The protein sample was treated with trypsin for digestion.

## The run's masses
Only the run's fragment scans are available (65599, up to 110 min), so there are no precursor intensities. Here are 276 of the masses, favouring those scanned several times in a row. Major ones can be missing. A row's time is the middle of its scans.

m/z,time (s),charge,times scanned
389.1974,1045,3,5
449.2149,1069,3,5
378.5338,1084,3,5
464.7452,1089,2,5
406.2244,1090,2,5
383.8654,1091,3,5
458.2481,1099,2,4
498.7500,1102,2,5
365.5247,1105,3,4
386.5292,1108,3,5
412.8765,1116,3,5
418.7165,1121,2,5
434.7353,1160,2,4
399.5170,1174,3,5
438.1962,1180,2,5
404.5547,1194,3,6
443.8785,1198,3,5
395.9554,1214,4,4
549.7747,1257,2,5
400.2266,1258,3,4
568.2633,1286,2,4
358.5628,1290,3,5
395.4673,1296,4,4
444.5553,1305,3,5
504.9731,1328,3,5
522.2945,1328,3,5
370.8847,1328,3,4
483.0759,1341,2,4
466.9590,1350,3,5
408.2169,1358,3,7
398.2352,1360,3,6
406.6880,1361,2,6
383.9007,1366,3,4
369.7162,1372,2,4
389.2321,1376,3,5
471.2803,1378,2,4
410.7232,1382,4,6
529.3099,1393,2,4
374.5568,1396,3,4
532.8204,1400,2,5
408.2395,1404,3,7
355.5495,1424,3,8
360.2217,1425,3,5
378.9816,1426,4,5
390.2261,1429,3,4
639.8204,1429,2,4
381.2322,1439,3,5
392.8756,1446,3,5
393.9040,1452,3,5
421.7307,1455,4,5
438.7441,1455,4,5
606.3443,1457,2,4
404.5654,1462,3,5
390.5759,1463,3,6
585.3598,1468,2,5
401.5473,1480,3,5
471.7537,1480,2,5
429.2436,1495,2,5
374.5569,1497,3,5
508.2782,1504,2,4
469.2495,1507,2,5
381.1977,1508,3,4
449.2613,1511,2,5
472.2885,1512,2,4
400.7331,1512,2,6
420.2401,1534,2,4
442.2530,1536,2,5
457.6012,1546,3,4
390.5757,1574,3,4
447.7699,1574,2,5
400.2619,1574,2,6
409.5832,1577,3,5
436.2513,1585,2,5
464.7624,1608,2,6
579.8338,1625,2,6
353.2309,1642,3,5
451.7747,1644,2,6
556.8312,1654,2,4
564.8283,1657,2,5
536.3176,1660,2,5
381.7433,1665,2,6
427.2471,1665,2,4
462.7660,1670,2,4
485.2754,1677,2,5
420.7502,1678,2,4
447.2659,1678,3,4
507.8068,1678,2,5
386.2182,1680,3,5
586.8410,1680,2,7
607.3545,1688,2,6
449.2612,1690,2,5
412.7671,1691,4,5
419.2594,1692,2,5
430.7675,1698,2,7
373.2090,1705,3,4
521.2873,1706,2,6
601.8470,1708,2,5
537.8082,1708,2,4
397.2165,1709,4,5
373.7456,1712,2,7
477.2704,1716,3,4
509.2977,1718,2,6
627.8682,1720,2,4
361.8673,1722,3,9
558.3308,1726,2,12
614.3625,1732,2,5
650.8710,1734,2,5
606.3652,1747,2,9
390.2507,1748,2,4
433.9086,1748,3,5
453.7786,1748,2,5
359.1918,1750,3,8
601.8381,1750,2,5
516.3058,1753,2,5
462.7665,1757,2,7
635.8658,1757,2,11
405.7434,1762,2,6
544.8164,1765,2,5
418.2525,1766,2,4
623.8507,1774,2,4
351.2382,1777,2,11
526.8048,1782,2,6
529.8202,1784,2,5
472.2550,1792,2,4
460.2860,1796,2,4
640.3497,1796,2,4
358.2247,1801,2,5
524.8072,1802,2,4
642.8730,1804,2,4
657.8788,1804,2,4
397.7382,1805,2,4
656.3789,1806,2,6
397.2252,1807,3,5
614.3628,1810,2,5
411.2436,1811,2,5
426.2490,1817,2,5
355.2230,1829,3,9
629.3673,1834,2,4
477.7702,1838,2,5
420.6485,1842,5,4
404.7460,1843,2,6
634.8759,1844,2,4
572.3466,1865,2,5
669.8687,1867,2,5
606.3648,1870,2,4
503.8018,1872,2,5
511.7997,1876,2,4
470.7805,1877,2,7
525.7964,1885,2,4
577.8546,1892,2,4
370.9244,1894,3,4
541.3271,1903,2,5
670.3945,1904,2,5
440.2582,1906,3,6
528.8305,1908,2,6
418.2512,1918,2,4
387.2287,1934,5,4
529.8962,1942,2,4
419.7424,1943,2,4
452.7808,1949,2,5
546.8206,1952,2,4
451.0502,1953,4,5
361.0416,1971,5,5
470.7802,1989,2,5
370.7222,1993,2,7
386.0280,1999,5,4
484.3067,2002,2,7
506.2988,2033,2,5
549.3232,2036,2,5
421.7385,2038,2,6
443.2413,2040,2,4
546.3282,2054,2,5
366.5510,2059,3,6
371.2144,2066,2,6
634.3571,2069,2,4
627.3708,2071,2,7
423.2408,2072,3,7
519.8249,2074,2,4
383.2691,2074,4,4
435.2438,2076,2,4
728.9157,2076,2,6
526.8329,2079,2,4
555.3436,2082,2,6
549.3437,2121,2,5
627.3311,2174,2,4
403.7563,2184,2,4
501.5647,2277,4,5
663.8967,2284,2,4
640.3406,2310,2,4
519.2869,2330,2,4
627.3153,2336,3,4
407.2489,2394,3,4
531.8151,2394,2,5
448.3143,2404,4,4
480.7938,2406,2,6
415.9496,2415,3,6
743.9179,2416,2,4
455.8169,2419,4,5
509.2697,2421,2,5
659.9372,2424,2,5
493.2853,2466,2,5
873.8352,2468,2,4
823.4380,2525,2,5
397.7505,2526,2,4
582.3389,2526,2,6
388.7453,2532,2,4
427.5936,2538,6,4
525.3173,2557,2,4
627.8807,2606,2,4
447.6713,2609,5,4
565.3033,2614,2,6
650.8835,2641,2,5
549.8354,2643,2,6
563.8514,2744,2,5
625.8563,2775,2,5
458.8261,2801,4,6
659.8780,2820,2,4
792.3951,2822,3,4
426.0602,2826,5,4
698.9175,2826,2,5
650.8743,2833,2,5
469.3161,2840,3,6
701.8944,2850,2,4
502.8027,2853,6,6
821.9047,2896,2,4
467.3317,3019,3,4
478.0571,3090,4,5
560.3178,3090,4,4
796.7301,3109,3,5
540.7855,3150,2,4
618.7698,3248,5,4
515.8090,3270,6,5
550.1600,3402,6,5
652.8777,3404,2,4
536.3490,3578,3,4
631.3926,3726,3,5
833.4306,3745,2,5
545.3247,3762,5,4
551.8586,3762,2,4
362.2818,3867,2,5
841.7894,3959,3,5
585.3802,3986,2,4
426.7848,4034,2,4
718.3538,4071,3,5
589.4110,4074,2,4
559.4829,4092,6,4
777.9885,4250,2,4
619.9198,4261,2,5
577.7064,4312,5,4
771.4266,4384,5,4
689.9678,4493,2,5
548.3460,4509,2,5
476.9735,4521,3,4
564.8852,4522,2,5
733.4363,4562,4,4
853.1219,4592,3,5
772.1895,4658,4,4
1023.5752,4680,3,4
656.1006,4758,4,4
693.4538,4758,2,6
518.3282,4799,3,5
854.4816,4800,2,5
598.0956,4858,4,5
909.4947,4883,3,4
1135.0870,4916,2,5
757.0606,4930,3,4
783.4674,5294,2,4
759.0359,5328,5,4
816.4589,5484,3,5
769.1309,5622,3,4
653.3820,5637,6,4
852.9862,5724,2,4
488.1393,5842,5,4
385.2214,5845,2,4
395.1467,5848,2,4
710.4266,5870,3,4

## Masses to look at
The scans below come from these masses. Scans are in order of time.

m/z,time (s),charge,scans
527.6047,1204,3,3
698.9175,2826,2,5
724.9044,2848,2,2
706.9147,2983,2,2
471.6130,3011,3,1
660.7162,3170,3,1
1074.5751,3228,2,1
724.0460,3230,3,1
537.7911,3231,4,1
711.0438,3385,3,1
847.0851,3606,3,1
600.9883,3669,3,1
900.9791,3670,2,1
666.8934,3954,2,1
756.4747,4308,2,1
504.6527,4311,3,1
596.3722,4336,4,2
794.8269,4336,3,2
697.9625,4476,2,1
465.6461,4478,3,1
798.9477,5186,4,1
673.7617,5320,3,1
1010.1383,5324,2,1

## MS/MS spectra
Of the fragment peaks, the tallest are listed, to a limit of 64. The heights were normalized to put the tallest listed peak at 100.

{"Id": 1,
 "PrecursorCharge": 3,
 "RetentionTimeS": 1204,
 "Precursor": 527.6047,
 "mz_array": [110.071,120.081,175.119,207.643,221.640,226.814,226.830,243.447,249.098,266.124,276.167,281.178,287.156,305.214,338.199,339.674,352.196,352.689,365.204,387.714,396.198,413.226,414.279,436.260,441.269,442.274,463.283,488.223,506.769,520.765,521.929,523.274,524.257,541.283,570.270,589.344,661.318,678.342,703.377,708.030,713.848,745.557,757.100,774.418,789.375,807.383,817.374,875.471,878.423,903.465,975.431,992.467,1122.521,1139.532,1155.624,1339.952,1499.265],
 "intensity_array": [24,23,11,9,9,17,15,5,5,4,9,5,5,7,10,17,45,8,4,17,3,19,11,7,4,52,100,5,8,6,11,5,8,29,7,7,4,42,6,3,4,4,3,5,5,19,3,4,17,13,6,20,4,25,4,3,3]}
Explained peaks: 175.119 [y_1] | 276.167 [y_2] | 413.226 [y_3] | 541.283 [y_4] | 678.342 [y_5] | 339.674 [y_5(2+)] | 807.383 [y_6] | 878.423 [y_7] | 992.467 [y_8] | 1139.532 [y_9] | 570.270 [y_9(2+)] | 442.274 [b_1] | 221.640 [b_1(2+)] | 589.344 [b_2] | 703.377 [b_3] | 352.196 [b_3(2+)] | 774.418 [b_4] | 387.714 [b_4(2+)] | 903.465 [b_5] | 520.765 [b_6(2+)] | 396.198 [y_3-NH3] | 523.274 [y_4-H2O] | 524.257 [y_4-NH3] | 661.318 [y_5-NH3] | 789.375 [y_6-H2O] | 975.431 [y_8-NH3] | 488.223 [y_8-NH3(2+)] | 414.279 [a_1] | 875.471 [a_5] | 521.929 [p-NH3(3+)] | 266.124 [int HQ] | 110.071 [imm H] | 120.081 [imm F] | 305.214 [tag ion]
Ranking:
1) [TMTpro]-HFNAEHQHTR - very strong, 99%

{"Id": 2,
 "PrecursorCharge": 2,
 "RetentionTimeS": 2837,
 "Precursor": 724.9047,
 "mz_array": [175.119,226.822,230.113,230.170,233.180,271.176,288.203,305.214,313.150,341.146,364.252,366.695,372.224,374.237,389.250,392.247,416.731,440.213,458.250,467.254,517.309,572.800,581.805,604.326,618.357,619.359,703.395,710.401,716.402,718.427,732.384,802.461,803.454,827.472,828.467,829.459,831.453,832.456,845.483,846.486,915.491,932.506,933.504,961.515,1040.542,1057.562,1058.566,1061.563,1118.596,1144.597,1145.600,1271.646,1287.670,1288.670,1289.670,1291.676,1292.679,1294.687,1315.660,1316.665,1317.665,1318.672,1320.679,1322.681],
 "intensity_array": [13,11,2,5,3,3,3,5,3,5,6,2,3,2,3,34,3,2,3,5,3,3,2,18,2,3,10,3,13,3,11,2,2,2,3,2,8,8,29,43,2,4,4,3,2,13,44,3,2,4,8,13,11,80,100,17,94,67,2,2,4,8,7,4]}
Explained peaks: 175.119 [y_1] | 288.203 [y_2] | 389.250 [y_3] | 517.309 [y_4] | 618.357 [y_5] | 845.483 [y_7] | 1057.562 [y_9] | 392.247 [b_1] | 604.326 [b_3] | 732.384 [b_4] | 831.453 [b_5] | 932.506 [b_6] | 271.176 [y_2-NH3] | 372.224 [y_3-NH3] | 827.472 [y_7-H2O] | 1040.542 [y_9-NH3] | 364.252 [a_1] | 803.454 [a_5] | 341.146 [int PDQ] | 440.213 [int PDQV] | 305.214 [tag ion] | 832.456 [b_5 iso1] | 933.504 [b_6 iso1]
Ranking:
1) [TMTpro]-SPDQVTQTLR - very strong, 99%

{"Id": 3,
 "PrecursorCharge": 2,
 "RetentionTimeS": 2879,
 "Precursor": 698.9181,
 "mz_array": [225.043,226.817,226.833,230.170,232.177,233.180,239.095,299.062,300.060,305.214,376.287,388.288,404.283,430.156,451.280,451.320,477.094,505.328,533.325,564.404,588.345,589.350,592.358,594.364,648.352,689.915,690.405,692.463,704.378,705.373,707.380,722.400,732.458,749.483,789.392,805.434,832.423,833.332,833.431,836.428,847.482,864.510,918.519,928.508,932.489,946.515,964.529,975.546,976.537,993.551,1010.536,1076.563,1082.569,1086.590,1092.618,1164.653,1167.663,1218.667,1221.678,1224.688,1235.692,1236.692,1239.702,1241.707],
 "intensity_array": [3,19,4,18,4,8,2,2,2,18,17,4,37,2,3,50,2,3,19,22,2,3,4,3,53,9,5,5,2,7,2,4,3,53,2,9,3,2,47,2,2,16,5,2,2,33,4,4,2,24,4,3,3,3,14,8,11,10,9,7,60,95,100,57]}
Explained peaks: 451.320 [y_1] | 564.404 [y_2] | 692.463 [y_3] | 749.483 [y_4] | 864.510 [y_5] | 993.551 [y_6] | 404.283 [b_1] | 533.325 [b_2] | 648.352 [b_3] | 705.373 [b_4] | 833.431 [b_5] | 946.515 [b_6] | 732.458 [y_4-NH3] | 847.482 [y_5-NH3] | 975.546 [y_6-H2O] | 928.508 [b_6-H2O] | 376.287 [a_1] | 505.328 [a_2] | 805.434 [a_5] | 918.519 [a_6] | 689.915 [p-H2O(2+)] | 690.405 [p-NH3(2+)] | 430.156 [int EDGQ] | 305.214 [tag ion]
Ranking:
1) [TMTpro]-VEDGQIK[TMTpro] - very strong, 99%

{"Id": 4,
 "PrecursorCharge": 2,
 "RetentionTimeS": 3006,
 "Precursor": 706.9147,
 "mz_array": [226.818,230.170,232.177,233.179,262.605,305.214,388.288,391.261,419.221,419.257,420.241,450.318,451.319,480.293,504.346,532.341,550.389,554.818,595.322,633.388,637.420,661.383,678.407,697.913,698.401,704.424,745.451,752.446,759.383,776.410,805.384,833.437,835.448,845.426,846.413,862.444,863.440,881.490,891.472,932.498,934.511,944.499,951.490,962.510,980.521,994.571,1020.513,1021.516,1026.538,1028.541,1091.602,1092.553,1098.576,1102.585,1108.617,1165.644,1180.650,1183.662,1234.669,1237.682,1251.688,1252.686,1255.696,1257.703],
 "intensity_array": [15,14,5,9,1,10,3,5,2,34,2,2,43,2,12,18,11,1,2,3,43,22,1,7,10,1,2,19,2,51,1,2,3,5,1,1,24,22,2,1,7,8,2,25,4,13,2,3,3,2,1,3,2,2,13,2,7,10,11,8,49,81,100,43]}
Explained peaks: 451.319 [y_1] | 550.389 [y_2] | 637.420 [y_3] | 752.446 [y_4] | 881.490 [y_5] | 994.571 [y_6] | 419.257 [b_1] | 532.341 [b_2] | 661.383 [b_3] | 776.410 [b_4] | 863.440 [b_5] | 962.510 [b_6] | 759.383 [b_4-NH3] | 845.426 [b_5-H2O] | 846.413 [b_5-NH3] | 944.499 [b_6-H2O] | 391.261 [a_1] | 504.346 [a_2] | 633.388 [a_3] | 835.448 [a_5] | 934.511 [a_6] | 697.913 [p-H2O(2+)] | 698.401 [p-NH3(2+)] | 305.214 [tag ion]
Ranking:
1) [TMTpro]-NIEDSVK[TMTpro] - very strong, 99%

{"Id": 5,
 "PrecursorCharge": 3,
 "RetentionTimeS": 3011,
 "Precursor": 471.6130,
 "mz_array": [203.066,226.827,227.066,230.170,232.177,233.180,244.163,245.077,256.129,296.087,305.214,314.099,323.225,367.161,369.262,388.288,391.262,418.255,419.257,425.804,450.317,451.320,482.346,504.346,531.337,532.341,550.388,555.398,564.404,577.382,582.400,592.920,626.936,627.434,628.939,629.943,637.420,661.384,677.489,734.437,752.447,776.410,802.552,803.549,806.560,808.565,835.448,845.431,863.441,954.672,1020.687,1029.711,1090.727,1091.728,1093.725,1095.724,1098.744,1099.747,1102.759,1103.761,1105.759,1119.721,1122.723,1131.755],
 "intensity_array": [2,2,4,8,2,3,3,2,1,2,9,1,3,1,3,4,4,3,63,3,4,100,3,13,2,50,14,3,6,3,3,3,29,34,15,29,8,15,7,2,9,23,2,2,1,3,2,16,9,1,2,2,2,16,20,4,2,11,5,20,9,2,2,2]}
Same neutral mass as scan 4, in a different charge state and at about the same time. The peaks in common include that scan's b_2, b_3, b_4, b_5, y_1, y_2, y_3 and y_4.
Explained peaks: 451.320 [y_1] | 550.388 [y_2] | 637.420 [y_3] | 752.447 [y_4] | 419.257 [b_1] | 532.341 [b_2] | 661.384 [b_3] | 776.410 [b_4] | 863.441 [b_5] | 734.437 [y_4-H2O] | 845.431 [b_5-H2O] | 391.262 [a_1] | 504.346 [a_2] | 835.448 [a_5] | 203.066 [int DS] | 227.066 [int ED-H2O] | 245.077 [int ED] | 305.214 [tag ion]
Ranking:
1) [TMTpro]-NIEDSVK[TMTpro] - very strong, 99%

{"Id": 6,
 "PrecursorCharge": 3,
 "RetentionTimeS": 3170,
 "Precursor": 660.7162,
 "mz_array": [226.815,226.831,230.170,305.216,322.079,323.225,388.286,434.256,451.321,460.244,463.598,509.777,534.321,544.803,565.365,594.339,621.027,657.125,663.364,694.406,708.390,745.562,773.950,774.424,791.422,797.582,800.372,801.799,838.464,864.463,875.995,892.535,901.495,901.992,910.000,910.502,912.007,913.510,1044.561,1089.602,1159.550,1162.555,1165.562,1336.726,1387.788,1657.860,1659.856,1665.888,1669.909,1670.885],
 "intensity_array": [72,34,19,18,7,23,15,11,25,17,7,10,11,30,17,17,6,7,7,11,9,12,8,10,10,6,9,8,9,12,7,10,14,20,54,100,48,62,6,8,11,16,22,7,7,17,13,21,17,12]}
Explained peaks: 451.321 [y_1] | 565.365 [y_2] | 694.406 [y_3] | 892.535 [y_5] | 773.950 [y_11(2+)] | 434.256 [b_1] | 544.803 [b_7(2+)] | 594.339 [b_8(2+)] | 708.390 [b_10(2+)] | 1089.602 [y_7-NH3] | 305.216 [tag ion]
Ranking:
1) [TMTpro]-ELNGRVDVVENK[TMTpro] - moderate, 80%
2) anything else - very weak, 20%

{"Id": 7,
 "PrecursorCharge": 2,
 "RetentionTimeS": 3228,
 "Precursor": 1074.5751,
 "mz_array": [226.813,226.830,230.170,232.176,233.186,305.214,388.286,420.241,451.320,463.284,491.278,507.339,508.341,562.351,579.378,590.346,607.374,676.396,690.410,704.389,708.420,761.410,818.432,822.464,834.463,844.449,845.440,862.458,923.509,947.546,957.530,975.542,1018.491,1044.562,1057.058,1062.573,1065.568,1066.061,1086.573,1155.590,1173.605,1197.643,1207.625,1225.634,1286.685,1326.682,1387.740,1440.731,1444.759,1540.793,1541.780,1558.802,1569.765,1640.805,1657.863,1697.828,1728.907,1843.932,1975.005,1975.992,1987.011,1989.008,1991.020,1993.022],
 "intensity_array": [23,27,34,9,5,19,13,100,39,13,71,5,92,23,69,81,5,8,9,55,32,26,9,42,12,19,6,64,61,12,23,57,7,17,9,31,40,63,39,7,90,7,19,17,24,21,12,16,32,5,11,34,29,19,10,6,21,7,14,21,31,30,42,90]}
Explained peaks: 451.320 [y_1] | 508.341 [y_2] | 579.378 [y_3] | 708.420 [y_4] | 822.464 [y_5] | 923.509 [y_6] | 1086.573 [y_7] | 1173.605 [y_8] | 1286.685 [y_9] | 1387.740 [y_10] | 1444.759 [y_11] | 1558.802 [y_12] | 1657.863 [y_13] | 1728.907 [y_14] | 420.241 [b_1] | 491.278 [b_2] | 590.346 [b_3] | 704.389 [b_4] | 761.410 [b_5] | 862.458 [b_6] | 975.542 [b_7] | 1062.573 [b_8] | 1225.634 [b_9] | 1326.682 [b_10] | 1440.731 [b_11] | 1569.765 [b_12] | 1640.805 [b_13] | 1697.828 [b_14] | 690.410 [y_4-H2O] | 1155.590 [y_8-H2O] | 1540.793 [y_12-H2O] | 1541.780 [y_12-NH3] | 844.449 [b_6-H2O] | 957.530 [b_7-H2O] | 1044.562 [b_8-H2O] | 1207.625 [b_9-H2O] | 463.284 [a_2] | 562.351 [a_3] | 676.396 [a_4] | 834.463 [a_6] | 947.546 [a_7] | 1197.643 [a_9] | 1065.568 [p-H2O(2+)] | 1066.061 [p-NH3(2+)] | 305.214 [tag ion]
Ranking:
1) [TMTpro]-DAVNGTISYTNEAGK[TMTpro] - very strong, 99%

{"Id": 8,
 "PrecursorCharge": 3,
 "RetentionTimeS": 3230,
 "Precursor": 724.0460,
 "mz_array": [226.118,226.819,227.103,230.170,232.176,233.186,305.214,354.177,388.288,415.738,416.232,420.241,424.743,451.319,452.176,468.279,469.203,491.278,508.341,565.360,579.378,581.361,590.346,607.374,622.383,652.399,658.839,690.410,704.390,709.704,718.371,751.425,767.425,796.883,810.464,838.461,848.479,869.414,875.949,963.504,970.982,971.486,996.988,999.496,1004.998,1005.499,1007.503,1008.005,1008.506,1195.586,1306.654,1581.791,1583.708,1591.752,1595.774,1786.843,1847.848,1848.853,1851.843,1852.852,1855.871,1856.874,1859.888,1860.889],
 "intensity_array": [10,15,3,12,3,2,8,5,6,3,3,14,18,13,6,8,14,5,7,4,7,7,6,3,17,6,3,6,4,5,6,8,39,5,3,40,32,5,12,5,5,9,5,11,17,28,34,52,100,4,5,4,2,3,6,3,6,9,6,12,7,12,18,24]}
Explained peaks: 451.319 [y_1] | 508.341 [y_2] | 579.378 [y_3] | 1195.586 [y_8] | 875.949 [y_14(2+)] | 420.241 [b_1] | 491.278 [b_2] | 590.346 [b_3] | 704.390 [b_4] | 1591.752 [b_12] | 718.371 [p-NH3(3+)] | 305.214 [tag ion]
Ranking:
1) [TMTpro]-DAVNGTISYTNEAGK[TMTpro] with a sodium ion in place of a proton (+21.982 Da); the site is not settled - weak, 40%
2) anything else - weak, 60%

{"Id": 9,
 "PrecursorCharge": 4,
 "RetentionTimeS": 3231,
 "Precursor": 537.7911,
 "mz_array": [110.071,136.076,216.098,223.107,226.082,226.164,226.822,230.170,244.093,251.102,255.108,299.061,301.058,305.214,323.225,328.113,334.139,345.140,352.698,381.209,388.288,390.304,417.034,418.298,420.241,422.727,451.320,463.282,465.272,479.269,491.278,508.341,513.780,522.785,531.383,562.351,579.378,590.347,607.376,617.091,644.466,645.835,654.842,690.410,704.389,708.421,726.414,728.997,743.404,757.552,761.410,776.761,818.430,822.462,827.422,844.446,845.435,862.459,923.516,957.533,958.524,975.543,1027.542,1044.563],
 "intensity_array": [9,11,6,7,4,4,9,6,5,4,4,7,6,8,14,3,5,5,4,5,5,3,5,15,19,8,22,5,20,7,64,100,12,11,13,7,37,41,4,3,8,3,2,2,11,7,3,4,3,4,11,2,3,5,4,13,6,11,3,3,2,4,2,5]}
The same neutral mass as scan 7, in a different charge state and at about the same time. The peaks in common include scan 7's b_6, b_7, y_1, y_2, y_3, y_4, y_5 and y_6.
Explained peaks: 451.320 [y_1] | 226.164 [y_1(2+)] | 508.341 [y_2] | 579.378 [y_3] | 708.421 [y_4] | 822.462 [y_5] | 923.516 [y_6] | 420.241 [b_1] | 491.278 [b_2] | 590.347 [b_3] | 704.389 [b_4] | 761.410 [b_5] | 862.459 [b_6] | 975.543 [b_7] | 690.410 [y_4-H2O] | 743.404 [b_5-H2O] | 844.446 [b_6-H2O] | 845.435 [b_6-NH3] | 957.533 [b_7-H2O] | 958.524 [b_7-NH3] | 1044.563 [b_8-H2O] | 463.282 [a_2] | 562.351 [a_3] | 216.098 [int TN] | 223.107 [int SY-CO] | 226.082 [int NE-H2O] | 244.093 [int NE] | 251.102 [int SY] | 345.140 [int TNE] | 136.076 [imm Y] | 305.214 [tag ion]
Ranking:
1) [TMTpro]-DAVNGTISYTNEAGK[TMTpro] - very strong, 99%

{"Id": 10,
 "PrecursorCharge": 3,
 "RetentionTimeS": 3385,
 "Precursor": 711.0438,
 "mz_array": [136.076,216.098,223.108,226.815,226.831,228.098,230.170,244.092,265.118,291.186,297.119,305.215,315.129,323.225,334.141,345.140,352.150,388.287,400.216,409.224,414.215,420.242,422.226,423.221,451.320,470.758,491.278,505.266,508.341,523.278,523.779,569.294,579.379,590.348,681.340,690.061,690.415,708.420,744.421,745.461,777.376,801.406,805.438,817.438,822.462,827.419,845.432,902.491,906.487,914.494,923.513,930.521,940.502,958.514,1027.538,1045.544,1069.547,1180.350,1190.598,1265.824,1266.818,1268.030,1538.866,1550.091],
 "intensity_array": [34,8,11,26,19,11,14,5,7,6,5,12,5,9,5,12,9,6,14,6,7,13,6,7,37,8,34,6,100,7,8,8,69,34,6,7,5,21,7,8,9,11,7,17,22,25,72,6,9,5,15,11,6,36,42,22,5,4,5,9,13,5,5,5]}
Against scan 9, the neutral mass is about 17.03 Da lighter. Shared peaks include scan 9's b_2, b_3, y_1, y_2, y_3, y_4, y_5 and y_6. Moved by the same mass: scan 9's b_6 to 845.432, b_7 to 958.514.
Explained peaks: 451.320 [y_1] | 508.341 [y_2] | 579.379 [y_3] | 708.420 [y_4] | 822.462 [y_5] | 923.513 [y_6] | 420.242 [b_1] | 491.278 [b_2] | 590.348 [b_3] | 845.432 [b_6] | 958.514 [b_7] | 1045.544 [b_8] | 690.415 [y_4-H2O] | 805.438 [y_5-NH3] | 906.487 [y_6-NH3] | 1069.547 [y_7-NH3] | 827.419 [b_6-H2O] | 940.502 [b_7-H2O] | 1027.538 [b_8-H2O] | 1190.598 [b_9-H2O] | 817.438 [a_6] | 930.521 [a_7] | 216.098 [int TN] | 244.092 [int NE] | 265.118 [int YT] | 297.119 [int NEA-H2O] | 315.129 [int NEA] | 334.141 [int SYT-H2O] | 345.140 [int TNE] | 352.150 [int SYT] | 136.076 [imm Y] | 305.215 [tag ion]
Ranking:
1) [TMTpro]-DAVN[Ammonia-loss]GTISYTNEAGK[TMTpro] - moderate, 70%
2) anything else - very weak, 30%

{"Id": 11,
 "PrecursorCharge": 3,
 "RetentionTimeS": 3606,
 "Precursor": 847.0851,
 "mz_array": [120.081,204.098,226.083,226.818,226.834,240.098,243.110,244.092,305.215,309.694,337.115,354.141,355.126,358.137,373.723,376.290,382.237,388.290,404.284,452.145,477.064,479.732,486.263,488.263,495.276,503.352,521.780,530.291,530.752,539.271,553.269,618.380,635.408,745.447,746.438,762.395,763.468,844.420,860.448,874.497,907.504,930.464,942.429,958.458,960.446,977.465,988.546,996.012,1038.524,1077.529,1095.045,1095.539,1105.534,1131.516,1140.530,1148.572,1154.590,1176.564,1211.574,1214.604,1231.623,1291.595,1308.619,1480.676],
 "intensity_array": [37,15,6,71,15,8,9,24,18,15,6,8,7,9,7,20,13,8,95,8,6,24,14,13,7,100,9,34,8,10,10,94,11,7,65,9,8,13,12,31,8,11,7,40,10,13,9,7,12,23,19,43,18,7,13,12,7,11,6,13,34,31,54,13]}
Explained peaks: 204.098 [y_2] | 977.465 [y_9] | 1140.530 [y_10] | 1211.574 [y_11] | 1308.619 [y_12] | 1480.676 [y_14] | 404.284 [b_1] | 503.352 [b_2] | 618.380 [b_3] | 746.438 [b_4] | 874.497 [b_5] | 988.546 [b_6] | 1231.623 [b_9] | 1095.045 [b_18(2+)] | 960.446 [y_9-NH3] | 1291.595 [y_12-NH3] | 1214.604 [b_9-NH3] | 376.290 [a_1] | 243.110 [int QN] | 244.092 [int DQ] | 358.137 [int NAGD] | 488.263 [int PAYR] | 120.081 [imm F] | 305.215 [tag ion] | 1095.539 [b_18(2+) iso1]
Ranking:
1) [TMTpro]-VVDQQNAGDPAYRPMAGNFAN - very strong, 99%

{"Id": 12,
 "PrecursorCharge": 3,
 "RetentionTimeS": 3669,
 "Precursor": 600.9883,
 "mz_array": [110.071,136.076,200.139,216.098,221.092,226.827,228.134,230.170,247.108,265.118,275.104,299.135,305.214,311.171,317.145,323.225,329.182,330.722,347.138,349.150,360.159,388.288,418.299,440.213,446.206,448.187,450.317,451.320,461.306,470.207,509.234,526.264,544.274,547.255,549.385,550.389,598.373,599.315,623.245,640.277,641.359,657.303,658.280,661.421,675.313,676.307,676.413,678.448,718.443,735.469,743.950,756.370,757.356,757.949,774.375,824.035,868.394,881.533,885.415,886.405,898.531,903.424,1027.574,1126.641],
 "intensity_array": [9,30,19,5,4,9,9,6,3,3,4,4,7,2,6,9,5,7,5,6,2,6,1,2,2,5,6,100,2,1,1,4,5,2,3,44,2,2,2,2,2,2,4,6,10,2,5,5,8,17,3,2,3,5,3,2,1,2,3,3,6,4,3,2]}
Explained peaks: 451.320 [y_1] | 550.389 [y_2] | 678.448 [y_3] | 735.469 [y_4] | 898.531 [y_5] | 1027.574 [y_6] | 1126.641 [y_7] | 228.134 [b_2] | 329.182 [b_3] | 544.274 [b_5] | 675.313 [b_6] | 774.375 [b_7] | 903.424 [b_8] | 661.421 [y_3-NH3] | 718.443 [y_4-NH3] | 311.171 [b_3-H2O] | 526.264 [b_5-H2O] | 657.303 [b_6-H2O] | 658.280 [b_6-NH3] | 756.370 [b_7-H2O] | 757.356 [b_7-NH3] | 885.415 [b_8-H2O] | 886.405 [b_8-NH3] | 200.139 [a_2] | 216.098 [int SQ] | 221.092 [int YG] | 299.135 [int TSQ-H2O] | 317.145 [int TSQ] | 347.138 [int SQM] | 349.150 [int YGQ] | 360.159 [int MVE] | 446.206 [int SQMV] | 448.187 [int TSQM] | 136.076 [imm Y] | 305.214 [tag ion]
Ranking:
1) NLTSQMVEYGQVK[TMTpro] - very strong, 99%

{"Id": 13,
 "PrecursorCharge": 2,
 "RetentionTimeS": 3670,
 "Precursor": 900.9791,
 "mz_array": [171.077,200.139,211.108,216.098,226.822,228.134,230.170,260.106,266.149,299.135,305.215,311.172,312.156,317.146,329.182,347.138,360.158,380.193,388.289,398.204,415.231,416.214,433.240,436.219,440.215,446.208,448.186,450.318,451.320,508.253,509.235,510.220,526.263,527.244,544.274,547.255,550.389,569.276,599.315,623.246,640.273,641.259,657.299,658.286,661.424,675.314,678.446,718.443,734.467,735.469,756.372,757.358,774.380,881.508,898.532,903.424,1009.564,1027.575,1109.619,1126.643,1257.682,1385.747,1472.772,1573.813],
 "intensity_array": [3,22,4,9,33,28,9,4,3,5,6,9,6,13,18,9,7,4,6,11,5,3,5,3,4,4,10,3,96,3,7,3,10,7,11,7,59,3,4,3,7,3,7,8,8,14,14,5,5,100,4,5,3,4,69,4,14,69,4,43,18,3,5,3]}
Same neutral mass as scan 12, at another charge and at about the same time. Recurring here: scan 12's b_8, y_1, y_2, y_3, y_4, y_5, y_6 and y_7.
Explained peaks: 451.320 [y_1] | 550.389 [y_2] | 678.446 [y_3] | 735.469 [y_4] | 898.532 [y_5] | 1027.575 [y_6] | 1126.643 [y_7] | 1257.682 [y_8] | 1385.747 [y_9] | 1472.772 [y_10] | 1573.813 [y_11] | 228.134 [b_2] | 329.182 [b_3] | 416.214 [b_4] | 544.274 [b_5] | 675.314 [b_6] | 774.380 [b_7] | 903.424 [b_8] | 661.424 [y_3-NH3] | 718.443 [y_4-NH3] | 881.508 [y_5-NH3] | 1009.564 [y_6-H2O] | 1109.619 [y_7-NH3] | 211.108 [b_2-NH3] | 311.172 [b_3-H2O] | 312.156 [b_3-NH3] | 398.204 [b_4-H2O] | 526.263 [b_5-H2O] | 527.244 [b_5-NH3] | 657.299 [b_6-H2O] | 658.286 [b_6-NH3] | 756.372 [b_7-H2O] | 757.358 [b_7-NH3] | 200.139 [a_2] | 216.098 [int SQ] | 260.106 [int QM] | 299.135 [int TSQ-H2O] | 317.146 [int TSQ] | 347.138 [int SQM] | 360.158 [int MVE] | 446.208 [int SQMV] | 448.186 [int TSQM] | 305.215 [tag ion]
Ranking:
1) NLTSQMVEYGQVK[TMTpro] - very strong, 99%

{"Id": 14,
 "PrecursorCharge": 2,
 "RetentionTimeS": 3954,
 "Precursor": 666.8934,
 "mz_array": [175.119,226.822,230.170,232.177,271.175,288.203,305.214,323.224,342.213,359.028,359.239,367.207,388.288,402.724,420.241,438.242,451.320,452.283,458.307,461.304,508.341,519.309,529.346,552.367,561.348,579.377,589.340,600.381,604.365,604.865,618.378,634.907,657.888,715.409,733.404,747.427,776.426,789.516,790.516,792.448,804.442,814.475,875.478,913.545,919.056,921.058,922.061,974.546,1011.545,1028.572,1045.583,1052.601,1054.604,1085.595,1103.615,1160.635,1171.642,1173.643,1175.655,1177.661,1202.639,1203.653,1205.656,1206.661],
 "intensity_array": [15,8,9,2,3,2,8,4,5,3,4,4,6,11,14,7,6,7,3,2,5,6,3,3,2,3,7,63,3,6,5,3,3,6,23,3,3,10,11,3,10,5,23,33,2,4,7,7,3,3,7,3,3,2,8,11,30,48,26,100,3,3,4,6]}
Explained peaks: 175.119 [y_1] | 288.203 [y_2] | 359.239 [y_3] | 458.307 [y_4] | 529.346 [y_5] | 600.381 [y_6] | 715.409 [y_7] | 814.475 [y_8] | 913.545 [y_9] | 420.241 [b_1] | 519.309 [b_2] | 618.378 [b_3] | 733.404 [b_4] | 804.442 [b_5] | 875.478 [b_6] | 974.546 [b_7] | 1045.583 [b_8] | 271.175 [y_2-NH3] | 342.213 [y_3-NH3] | 657.888 [p-H2O(2+)] | 305.214 [tag ion]
Ranking:
1) [TMTpro]-DVVDAAVALR - very strong, 99%

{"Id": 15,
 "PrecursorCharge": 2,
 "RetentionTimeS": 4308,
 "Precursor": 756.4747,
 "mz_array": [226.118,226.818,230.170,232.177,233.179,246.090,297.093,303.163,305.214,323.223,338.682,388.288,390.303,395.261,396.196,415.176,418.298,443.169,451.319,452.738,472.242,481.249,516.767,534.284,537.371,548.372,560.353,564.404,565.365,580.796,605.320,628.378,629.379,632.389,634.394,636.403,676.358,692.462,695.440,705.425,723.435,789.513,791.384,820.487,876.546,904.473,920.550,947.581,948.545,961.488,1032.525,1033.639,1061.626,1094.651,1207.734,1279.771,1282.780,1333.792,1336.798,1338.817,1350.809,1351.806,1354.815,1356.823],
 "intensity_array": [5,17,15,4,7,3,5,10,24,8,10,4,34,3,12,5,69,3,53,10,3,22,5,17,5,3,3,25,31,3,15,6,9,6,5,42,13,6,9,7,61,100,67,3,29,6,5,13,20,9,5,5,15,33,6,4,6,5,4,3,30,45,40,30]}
Explained peaks: 451.319 [y_1] | 564.404 [y_2] | 692.462 [y_3] | 789.513 [y_4] | 395.261 [y_4(2+)] | 876.546 [y_5] | 947.581 [y_6] | 1094.651 [y_7] | 418.298 [b_1] | 565.365 [b_2] | 636.403 [b_3] | 723.435 [b_4] | 820.487 [b_5] | 948.545 [b_6] | 1061.626 [b_7] | 705.425 [b_4-H2O] | 390.303 [a_1] | 537.371 [a_2] | 695.440 [a_4] | 920.550 [a_6] | 1033.639 [a_7] | 226.118 [int PQ] | 305.214 [tag ion]
Ranking:
1) [TMTpro]-IFASPQIK[TMTpro] - very strong, 99%

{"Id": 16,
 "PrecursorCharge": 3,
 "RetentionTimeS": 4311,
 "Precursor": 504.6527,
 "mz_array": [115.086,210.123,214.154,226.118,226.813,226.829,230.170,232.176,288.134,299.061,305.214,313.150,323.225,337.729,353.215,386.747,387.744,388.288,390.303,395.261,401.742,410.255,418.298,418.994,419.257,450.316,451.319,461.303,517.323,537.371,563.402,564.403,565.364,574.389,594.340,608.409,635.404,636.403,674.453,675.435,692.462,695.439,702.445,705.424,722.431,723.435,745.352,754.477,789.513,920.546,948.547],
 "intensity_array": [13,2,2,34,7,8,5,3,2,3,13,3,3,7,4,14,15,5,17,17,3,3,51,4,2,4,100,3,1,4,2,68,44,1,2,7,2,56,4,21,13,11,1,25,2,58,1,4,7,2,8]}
The same neutral mass as scan 15, at another charge and at about the same time. The peaks in common include that scan's b_3, b_4, b_6, y_1, y_2, y_3, y_4 and y_4(2+).
Explained peaks: 451.319 [y_1] | 564.403 [y_2] | 692.462 [y_3] | 789.513 [y_4] | 395.261 [y_4(2+)] | 418.298 [b_1] | 565.364 [b_2] | 636.403 [b_3] | 723.435 [b_4] | 948.547 [b_6] | 674.453 [y_3-H2O] | 675.435 [y_3-NH3] | 386.747 [y_4-NH3(2+)] | 705.424 [b_4-H2O] | 390.303 [a_1] | 537.371 [a_2] | 608.409 [a_3] | 695.439 [a_4] | 920.546 [a_6] | 226.118 [int PQ] | 313.150 [int SPQ] | 305.214 [tag ion]
Ranking:
1) [TMTpro]-IFASPQIK[TMTpro] - very strong, 99%

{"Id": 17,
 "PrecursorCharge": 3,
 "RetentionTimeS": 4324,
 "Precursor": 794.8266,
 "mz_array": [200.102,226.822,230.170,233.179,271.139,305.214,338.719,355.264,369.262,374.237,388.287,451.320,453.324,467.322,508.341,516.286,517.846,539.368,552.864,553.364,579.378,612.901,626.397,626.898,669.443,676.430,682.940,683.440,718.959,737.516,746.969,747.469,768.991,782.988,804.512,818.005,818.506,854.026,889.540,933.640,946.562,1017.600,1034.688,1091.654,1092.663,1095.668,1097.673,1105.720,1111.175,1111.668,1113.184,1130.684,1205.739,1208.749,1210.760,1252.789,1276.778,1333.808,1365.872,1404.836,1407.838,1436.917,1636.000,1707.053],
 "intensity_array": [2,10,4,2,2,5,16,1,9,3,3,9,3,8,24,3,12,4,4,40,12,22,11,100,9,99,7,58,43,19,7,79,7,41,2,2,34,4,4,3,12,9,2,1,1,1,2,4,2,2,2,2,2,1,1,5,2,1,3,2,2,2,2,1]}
Explained peaks: 451.320 [y_1] | 508.341 [y_2] | 579.378 [y_3] | 676.430 [y_4] | 338.719 [y_4(2+)] | 747.469 [y_5] | 374.237 [y_5(2+)] | 818.506 [y_6] | 889.540 [y_7] | 946.562 [y_8] | 1017.600 [y_9] | 1130.684 [y_10] | 737.516 [b_1] | 369.262 [b_1(2+)] | 933.640 [b_3] | 467.322 [b_3(2+)] | 1034.688 [b_4] | 517.846 [b_4(2+)] | 1105.720 [b_5] | 553.364 [b_5(2+)] | 1252.789 [b_6] | 626.898 [b_6(2+)] | 1365.872 [b_7] | 683.440 [b_7(2+)] | 1436.917 [b_8] | 718.959 [b_8(2+)] | 782.988 [b_10(2+)] | 1636.000 [b_11] | 1707.053 [b_12] | 854.026 [b_12(2+)] | 200.102 [int AGA] | 271.139 [int AGAA] | 305.214 [tag ion]
Ranking:
1) [TMTpro]-K[TMTpro]PVTAFIAGAAAPAGK[TMTpro] - very strong, 99%

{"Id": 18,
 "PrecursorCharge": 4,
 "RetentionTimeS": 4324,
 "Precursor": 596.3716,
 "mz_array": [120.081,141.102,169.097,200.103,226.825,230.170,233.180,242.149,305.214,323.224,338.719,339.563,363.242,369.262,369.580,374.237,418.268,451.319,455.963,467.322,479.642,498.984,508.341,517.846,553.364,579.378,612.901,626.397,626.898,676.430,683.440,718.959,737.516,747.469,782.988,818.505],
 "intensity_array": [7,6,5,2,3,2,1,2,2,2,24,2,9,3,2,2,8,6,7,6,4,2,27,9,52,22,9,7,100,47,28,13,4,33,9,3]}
Same neutral mass as scan 17, at another charge and at about the same time. The peaks in common include that scan's y_1, y_2, y_3, y_4, y_4(2+), y_5, y_5(2+) and y_6.
Explained peaks: 451.319 [y_1] | 508.341 [y_2] | 579.378 [y_3] | 676.430 [y_4] | 338.719 [y_4(2+)] | 747.469 [y_5] | 374.237 [y_5(2+)] | 818.505 [y_6] | 737.516 [b_1] | 369.262 [b_1(2+)] | 467.322 [b_3(2+)] | 517.846 [b_4(2+)] | 553.364 [b_5(2+)] | 626.898 [b_6(2+)] | 683.440 [b_7(2+)] | 718.959 [b_8(2+)] | 782.988 [b_10(2+)] | 141.102 [int AP-CO] | 169.097 [int AP] | 200.103 [int AGA] | 242.149 [int IAG] | 120.081 [imm F] | 305.214 [tag ion]
Ranking:
1) [TMTpro]-K[TMTpro]PVTAFIAGAAAPAGK[TMTpro] - very strong, 99%

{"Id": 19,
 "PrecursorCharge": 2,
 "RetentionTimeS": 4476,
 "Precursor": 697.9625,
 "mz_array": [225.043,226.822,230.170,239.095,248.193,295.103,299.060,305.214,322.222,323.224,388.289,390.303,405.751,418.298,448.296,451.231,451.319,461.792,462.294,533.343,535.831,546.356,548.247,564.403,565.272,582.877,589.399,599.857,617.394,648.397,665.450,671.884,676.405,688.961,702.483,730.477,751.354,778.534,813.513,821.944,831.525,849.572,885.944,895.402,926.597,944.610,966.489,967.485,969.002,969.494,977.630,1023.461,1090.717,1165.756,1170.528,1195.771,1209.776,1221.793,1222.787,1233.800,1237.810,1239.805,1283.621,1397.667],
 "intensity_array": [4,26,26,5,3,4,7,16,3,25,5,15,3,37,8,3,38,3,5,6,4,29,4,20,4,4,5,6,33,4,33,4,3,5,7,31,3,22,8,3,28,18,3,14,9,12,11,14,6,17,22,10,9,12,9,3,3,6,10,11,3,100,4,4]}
Explained peaks: 451.319 [y_1] | 564.403 [y_2] | 665.450 [y_3] | 778.534 [y_4] | 849.572 [y_5] | 977.630 [y_6] | 418.298 [b_1] | 546.356 [b_2] | 617.394 [b_3] | 730.477 [b_4] | 831.525 [b_5] | 944.610 [b_6] | 813.513 [b_5-H2O] | 926.597 [b_6-H2O] | 390.303 [a_1] | 589.399 [a_3] | 702.483 [a_4] | 688.961 [p-H2O(2+)] | 305.214 [tag ion]
Ranking:
1) [TMTpro]-LQALTLK[TMTpro] - strong, 95%

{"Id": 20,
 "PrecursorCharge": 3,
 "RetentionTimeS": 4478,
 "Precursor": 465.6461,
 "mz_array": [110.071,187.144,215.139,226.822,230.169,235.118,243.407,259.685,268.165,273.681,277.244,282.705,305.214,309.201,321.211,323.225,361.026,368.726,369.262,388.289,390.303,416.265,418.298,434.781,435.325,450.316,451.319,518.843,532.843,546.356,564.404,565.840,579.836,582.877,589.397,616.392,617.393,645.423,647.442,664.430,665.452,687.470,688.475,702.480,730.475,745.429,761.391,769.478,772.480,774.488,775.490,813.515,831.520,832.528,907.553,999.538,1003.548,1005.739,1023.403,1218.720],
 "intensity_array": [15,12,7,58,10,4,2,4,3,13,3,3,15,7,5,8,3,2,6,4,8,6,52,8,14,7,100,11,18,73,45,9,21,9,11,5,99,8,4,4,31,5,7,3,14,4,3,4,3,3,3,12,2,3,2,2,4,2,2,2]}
Same neutral mass as scan 19, in a different charge state and at about the same time. The peaks in common include that scan's b_1, b_2, b_3, b_4, b_5, y_1, y_2 and y_3.
Explained peaks: 451.319 [y_1] | 564.404 [y_2] | 282.705 [y_2(2+)] | 665.452 [y_3] | 418.298 [b_1] | 546.356 [b_2] | 617.393 [b_3] | 730.475 [b_4] | 831.520 [b_5] | 647.442 [y_3-H2O] | 813.515 [b_5-H2O] | 390.303 [a_1] | 589.397 [a_3] | 702.480 [a_4] | 187.144 [int LT-CO] | 215.139 [int LT] | 305.214 [tag ion]
Ranking:
1) [TMTpro]-LQALTLK[TMTpro] - strong, 95%

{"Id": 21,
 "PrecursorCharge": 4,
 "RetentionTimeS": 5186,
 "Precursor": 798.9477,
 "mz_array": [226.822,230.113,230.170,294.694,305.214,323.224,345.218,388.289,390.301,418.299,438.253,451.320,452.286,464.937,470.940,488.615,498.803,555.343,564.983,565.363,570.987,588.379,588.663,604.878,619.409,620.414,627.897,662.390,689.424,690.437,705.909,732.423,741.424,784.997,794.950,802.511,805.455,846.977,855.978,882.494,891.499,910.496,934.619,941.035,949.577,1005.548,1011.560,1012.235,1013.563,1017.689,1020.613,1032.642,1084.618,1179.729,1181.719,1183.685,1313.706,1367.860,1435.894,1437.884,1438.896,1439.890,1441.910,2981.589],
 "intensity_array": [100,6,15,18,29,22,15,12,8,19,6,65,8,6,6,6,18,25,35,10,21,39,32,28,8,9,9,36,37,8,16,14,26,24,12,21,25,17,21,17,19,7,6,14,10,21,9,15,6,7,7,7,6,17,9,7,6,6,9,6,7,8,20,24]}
Explained peaks: nothing assigned
Ranking: no peptide assigned

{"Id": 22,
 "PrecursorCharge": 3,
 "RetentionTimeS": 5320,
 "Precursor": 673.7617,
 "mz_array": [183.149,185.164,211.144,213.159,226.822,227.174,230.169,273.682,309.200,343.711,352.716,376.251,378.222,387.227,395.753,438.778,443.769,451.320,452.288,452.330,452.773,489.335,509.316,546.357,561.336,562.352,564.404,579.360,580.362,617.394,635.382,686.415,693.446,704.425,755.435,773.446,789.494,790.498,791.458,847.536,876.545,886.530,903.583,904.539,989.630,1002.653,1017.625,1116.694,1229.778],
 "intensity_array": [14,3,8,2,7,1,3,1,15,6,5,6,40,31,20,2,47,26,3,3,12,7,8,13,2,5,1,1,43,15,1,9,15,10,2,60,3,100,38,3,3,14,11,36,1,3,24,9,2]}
Explained peaks: 451.320 [y_1] | 580.362 [y_2] | 693.446 [y_3] | 790.498 [y_4] | 395.753 [y_4(2+)] | 903.583 [y_5] | 1002.653 [y_6] | 376.251 [b_1] | 489.335 [b_2] | 546.357 [b_3] | 617.394 [b_4] | 704.425 [b_5] | 791.458 [b_6] | 904.539 [b_7] | 1017.625 [b_8] | 1116.694 [b_9] | 1229.778 [b_10] | 562.352 [y_2-H2O] | 686.415 [b_5-H2O] | 773.446 [b_6-H2O] | 886.530 [b_7-H2O] | 876.545 [a_7] | 989.630 [a_8] | 183.149 [int LP-CO] | 185.164 [int LV-CO] | 211.144 [int LP] | 213.159 [int LV] | 227.174 [int IL]
Ranking:
1) [TMTpro]-ALGASSILVLPIEK[TMTpro] - very strong, 99%

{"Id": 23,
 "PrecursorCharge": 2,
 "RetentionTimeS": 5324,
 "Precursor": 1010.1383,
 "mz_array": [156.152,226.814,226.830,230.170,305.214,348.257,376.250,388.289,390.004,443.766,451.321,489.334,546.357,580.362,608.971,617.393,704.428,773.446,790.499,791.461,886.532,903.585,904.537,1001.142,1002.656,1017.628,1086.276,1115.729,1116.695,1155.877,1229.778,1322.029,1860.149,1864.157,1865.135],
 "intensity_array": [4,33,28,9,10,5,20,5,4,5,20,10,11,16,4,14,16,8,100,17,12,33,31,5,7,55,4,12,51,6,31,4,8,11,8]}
The same neutral mass as scan 22, at another charge and at about the same time. Shared peaks include scan 22's b_8, b_9, b_10, y_1, y_2, y_4, y_5 and y_6.
Explained peaks: 451.321 [y_1] | 580.362 [y_2] | 790.499 [y_4] | 903.585 [y_5] | 1002.656 [y_6] | 1115.729 [y_7] | 376.250 [b_1] | 489.334 [b_2] | 546.357 [b_3] | 617.393 [b_4] | 704.428 [b_5] | 791.461 [b_6] | 904.537 [b_7] | 1017.628 [b_8] | 1116.695 [b_9] | 1229.778 [b_10] | 773.446 [b_6-H2O] | 886.532 [b_7-H2O] | 348.257 [a_1] | 1001.142 [p-H2O(2+)] | 305.214 [tag ion]
Ranking:
1) [TMTpro]-ALGASSILVLPIEK[TMTpro] - very strong, 99%

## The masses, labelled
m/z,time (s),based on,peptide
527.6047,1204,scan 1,[TMTpro]-HFNAEHQHTR
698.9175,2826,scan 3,[TMTpro]-VEDGQIK[TMTpro]
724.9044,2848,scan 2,[TMTpro]-SPDQVTQTLR
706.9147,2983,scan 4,[TMTpro]-NIEDSVK[TMTpro]
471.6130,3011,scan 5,[TMTpro]-NIEDSVK[TMTpro]
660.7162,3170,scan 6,[TMTpro]-ELNGRVDVVENK[TMTpro] (uncertain)
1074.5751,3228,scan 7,[TMTpro]-DAVNGTISYTNEAGK[TMTpro]
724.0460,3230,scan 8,"[TMTpro]-DAVNGTISYTNEAGK[TMTpro] and a sodium ion in place of a proton (+21.982 Da), position not fixed by the fragments (only a guess)"
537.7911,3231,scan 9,[TMTpro]-DAVNGTISYTNEAGK[TMTpro]
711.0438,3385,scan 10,[TMTpro]-DAVN[Ammonia-loss]GTISYTNEAGK[TMTpro] (uncertain)
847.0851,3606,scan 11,[TMTpro]-VVDQQNAGDPAYRPMAGNFAN
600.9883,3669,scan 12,NLTSQMVEYGQVK[TMTpro]
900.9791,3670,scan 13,NLTSQMVEYGQVK[TMTpro]
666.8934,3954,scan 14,[TMTpro]-DVVDAAVALR
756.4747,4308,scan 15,[TMTpro]-IFASPQIK[TMTpro]
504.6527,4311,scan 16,[TMTpro]-IFASPQIK[TMTpro]
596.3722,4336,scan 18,[TMTpro]-K[TMTpro]PVTAFIAGAAAPAGK[TMTpro]
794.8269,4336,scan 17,[TMTpro]-K[TMTpro]PVTAFIAGAAAPAGK[TMTpro]
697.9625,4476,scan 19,[TMTpro]-LQALTLK[TMTpro]
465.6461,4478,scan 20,[TMTpro]-LQALTLK[TMTpro]
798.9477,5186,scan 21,no label
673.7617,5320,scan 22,[TMTpro]-ALGASSILVLPIEK[TMTpro]
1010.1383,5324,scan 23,[TMTpro]-ALGASSILVLPIEK[TMTpro]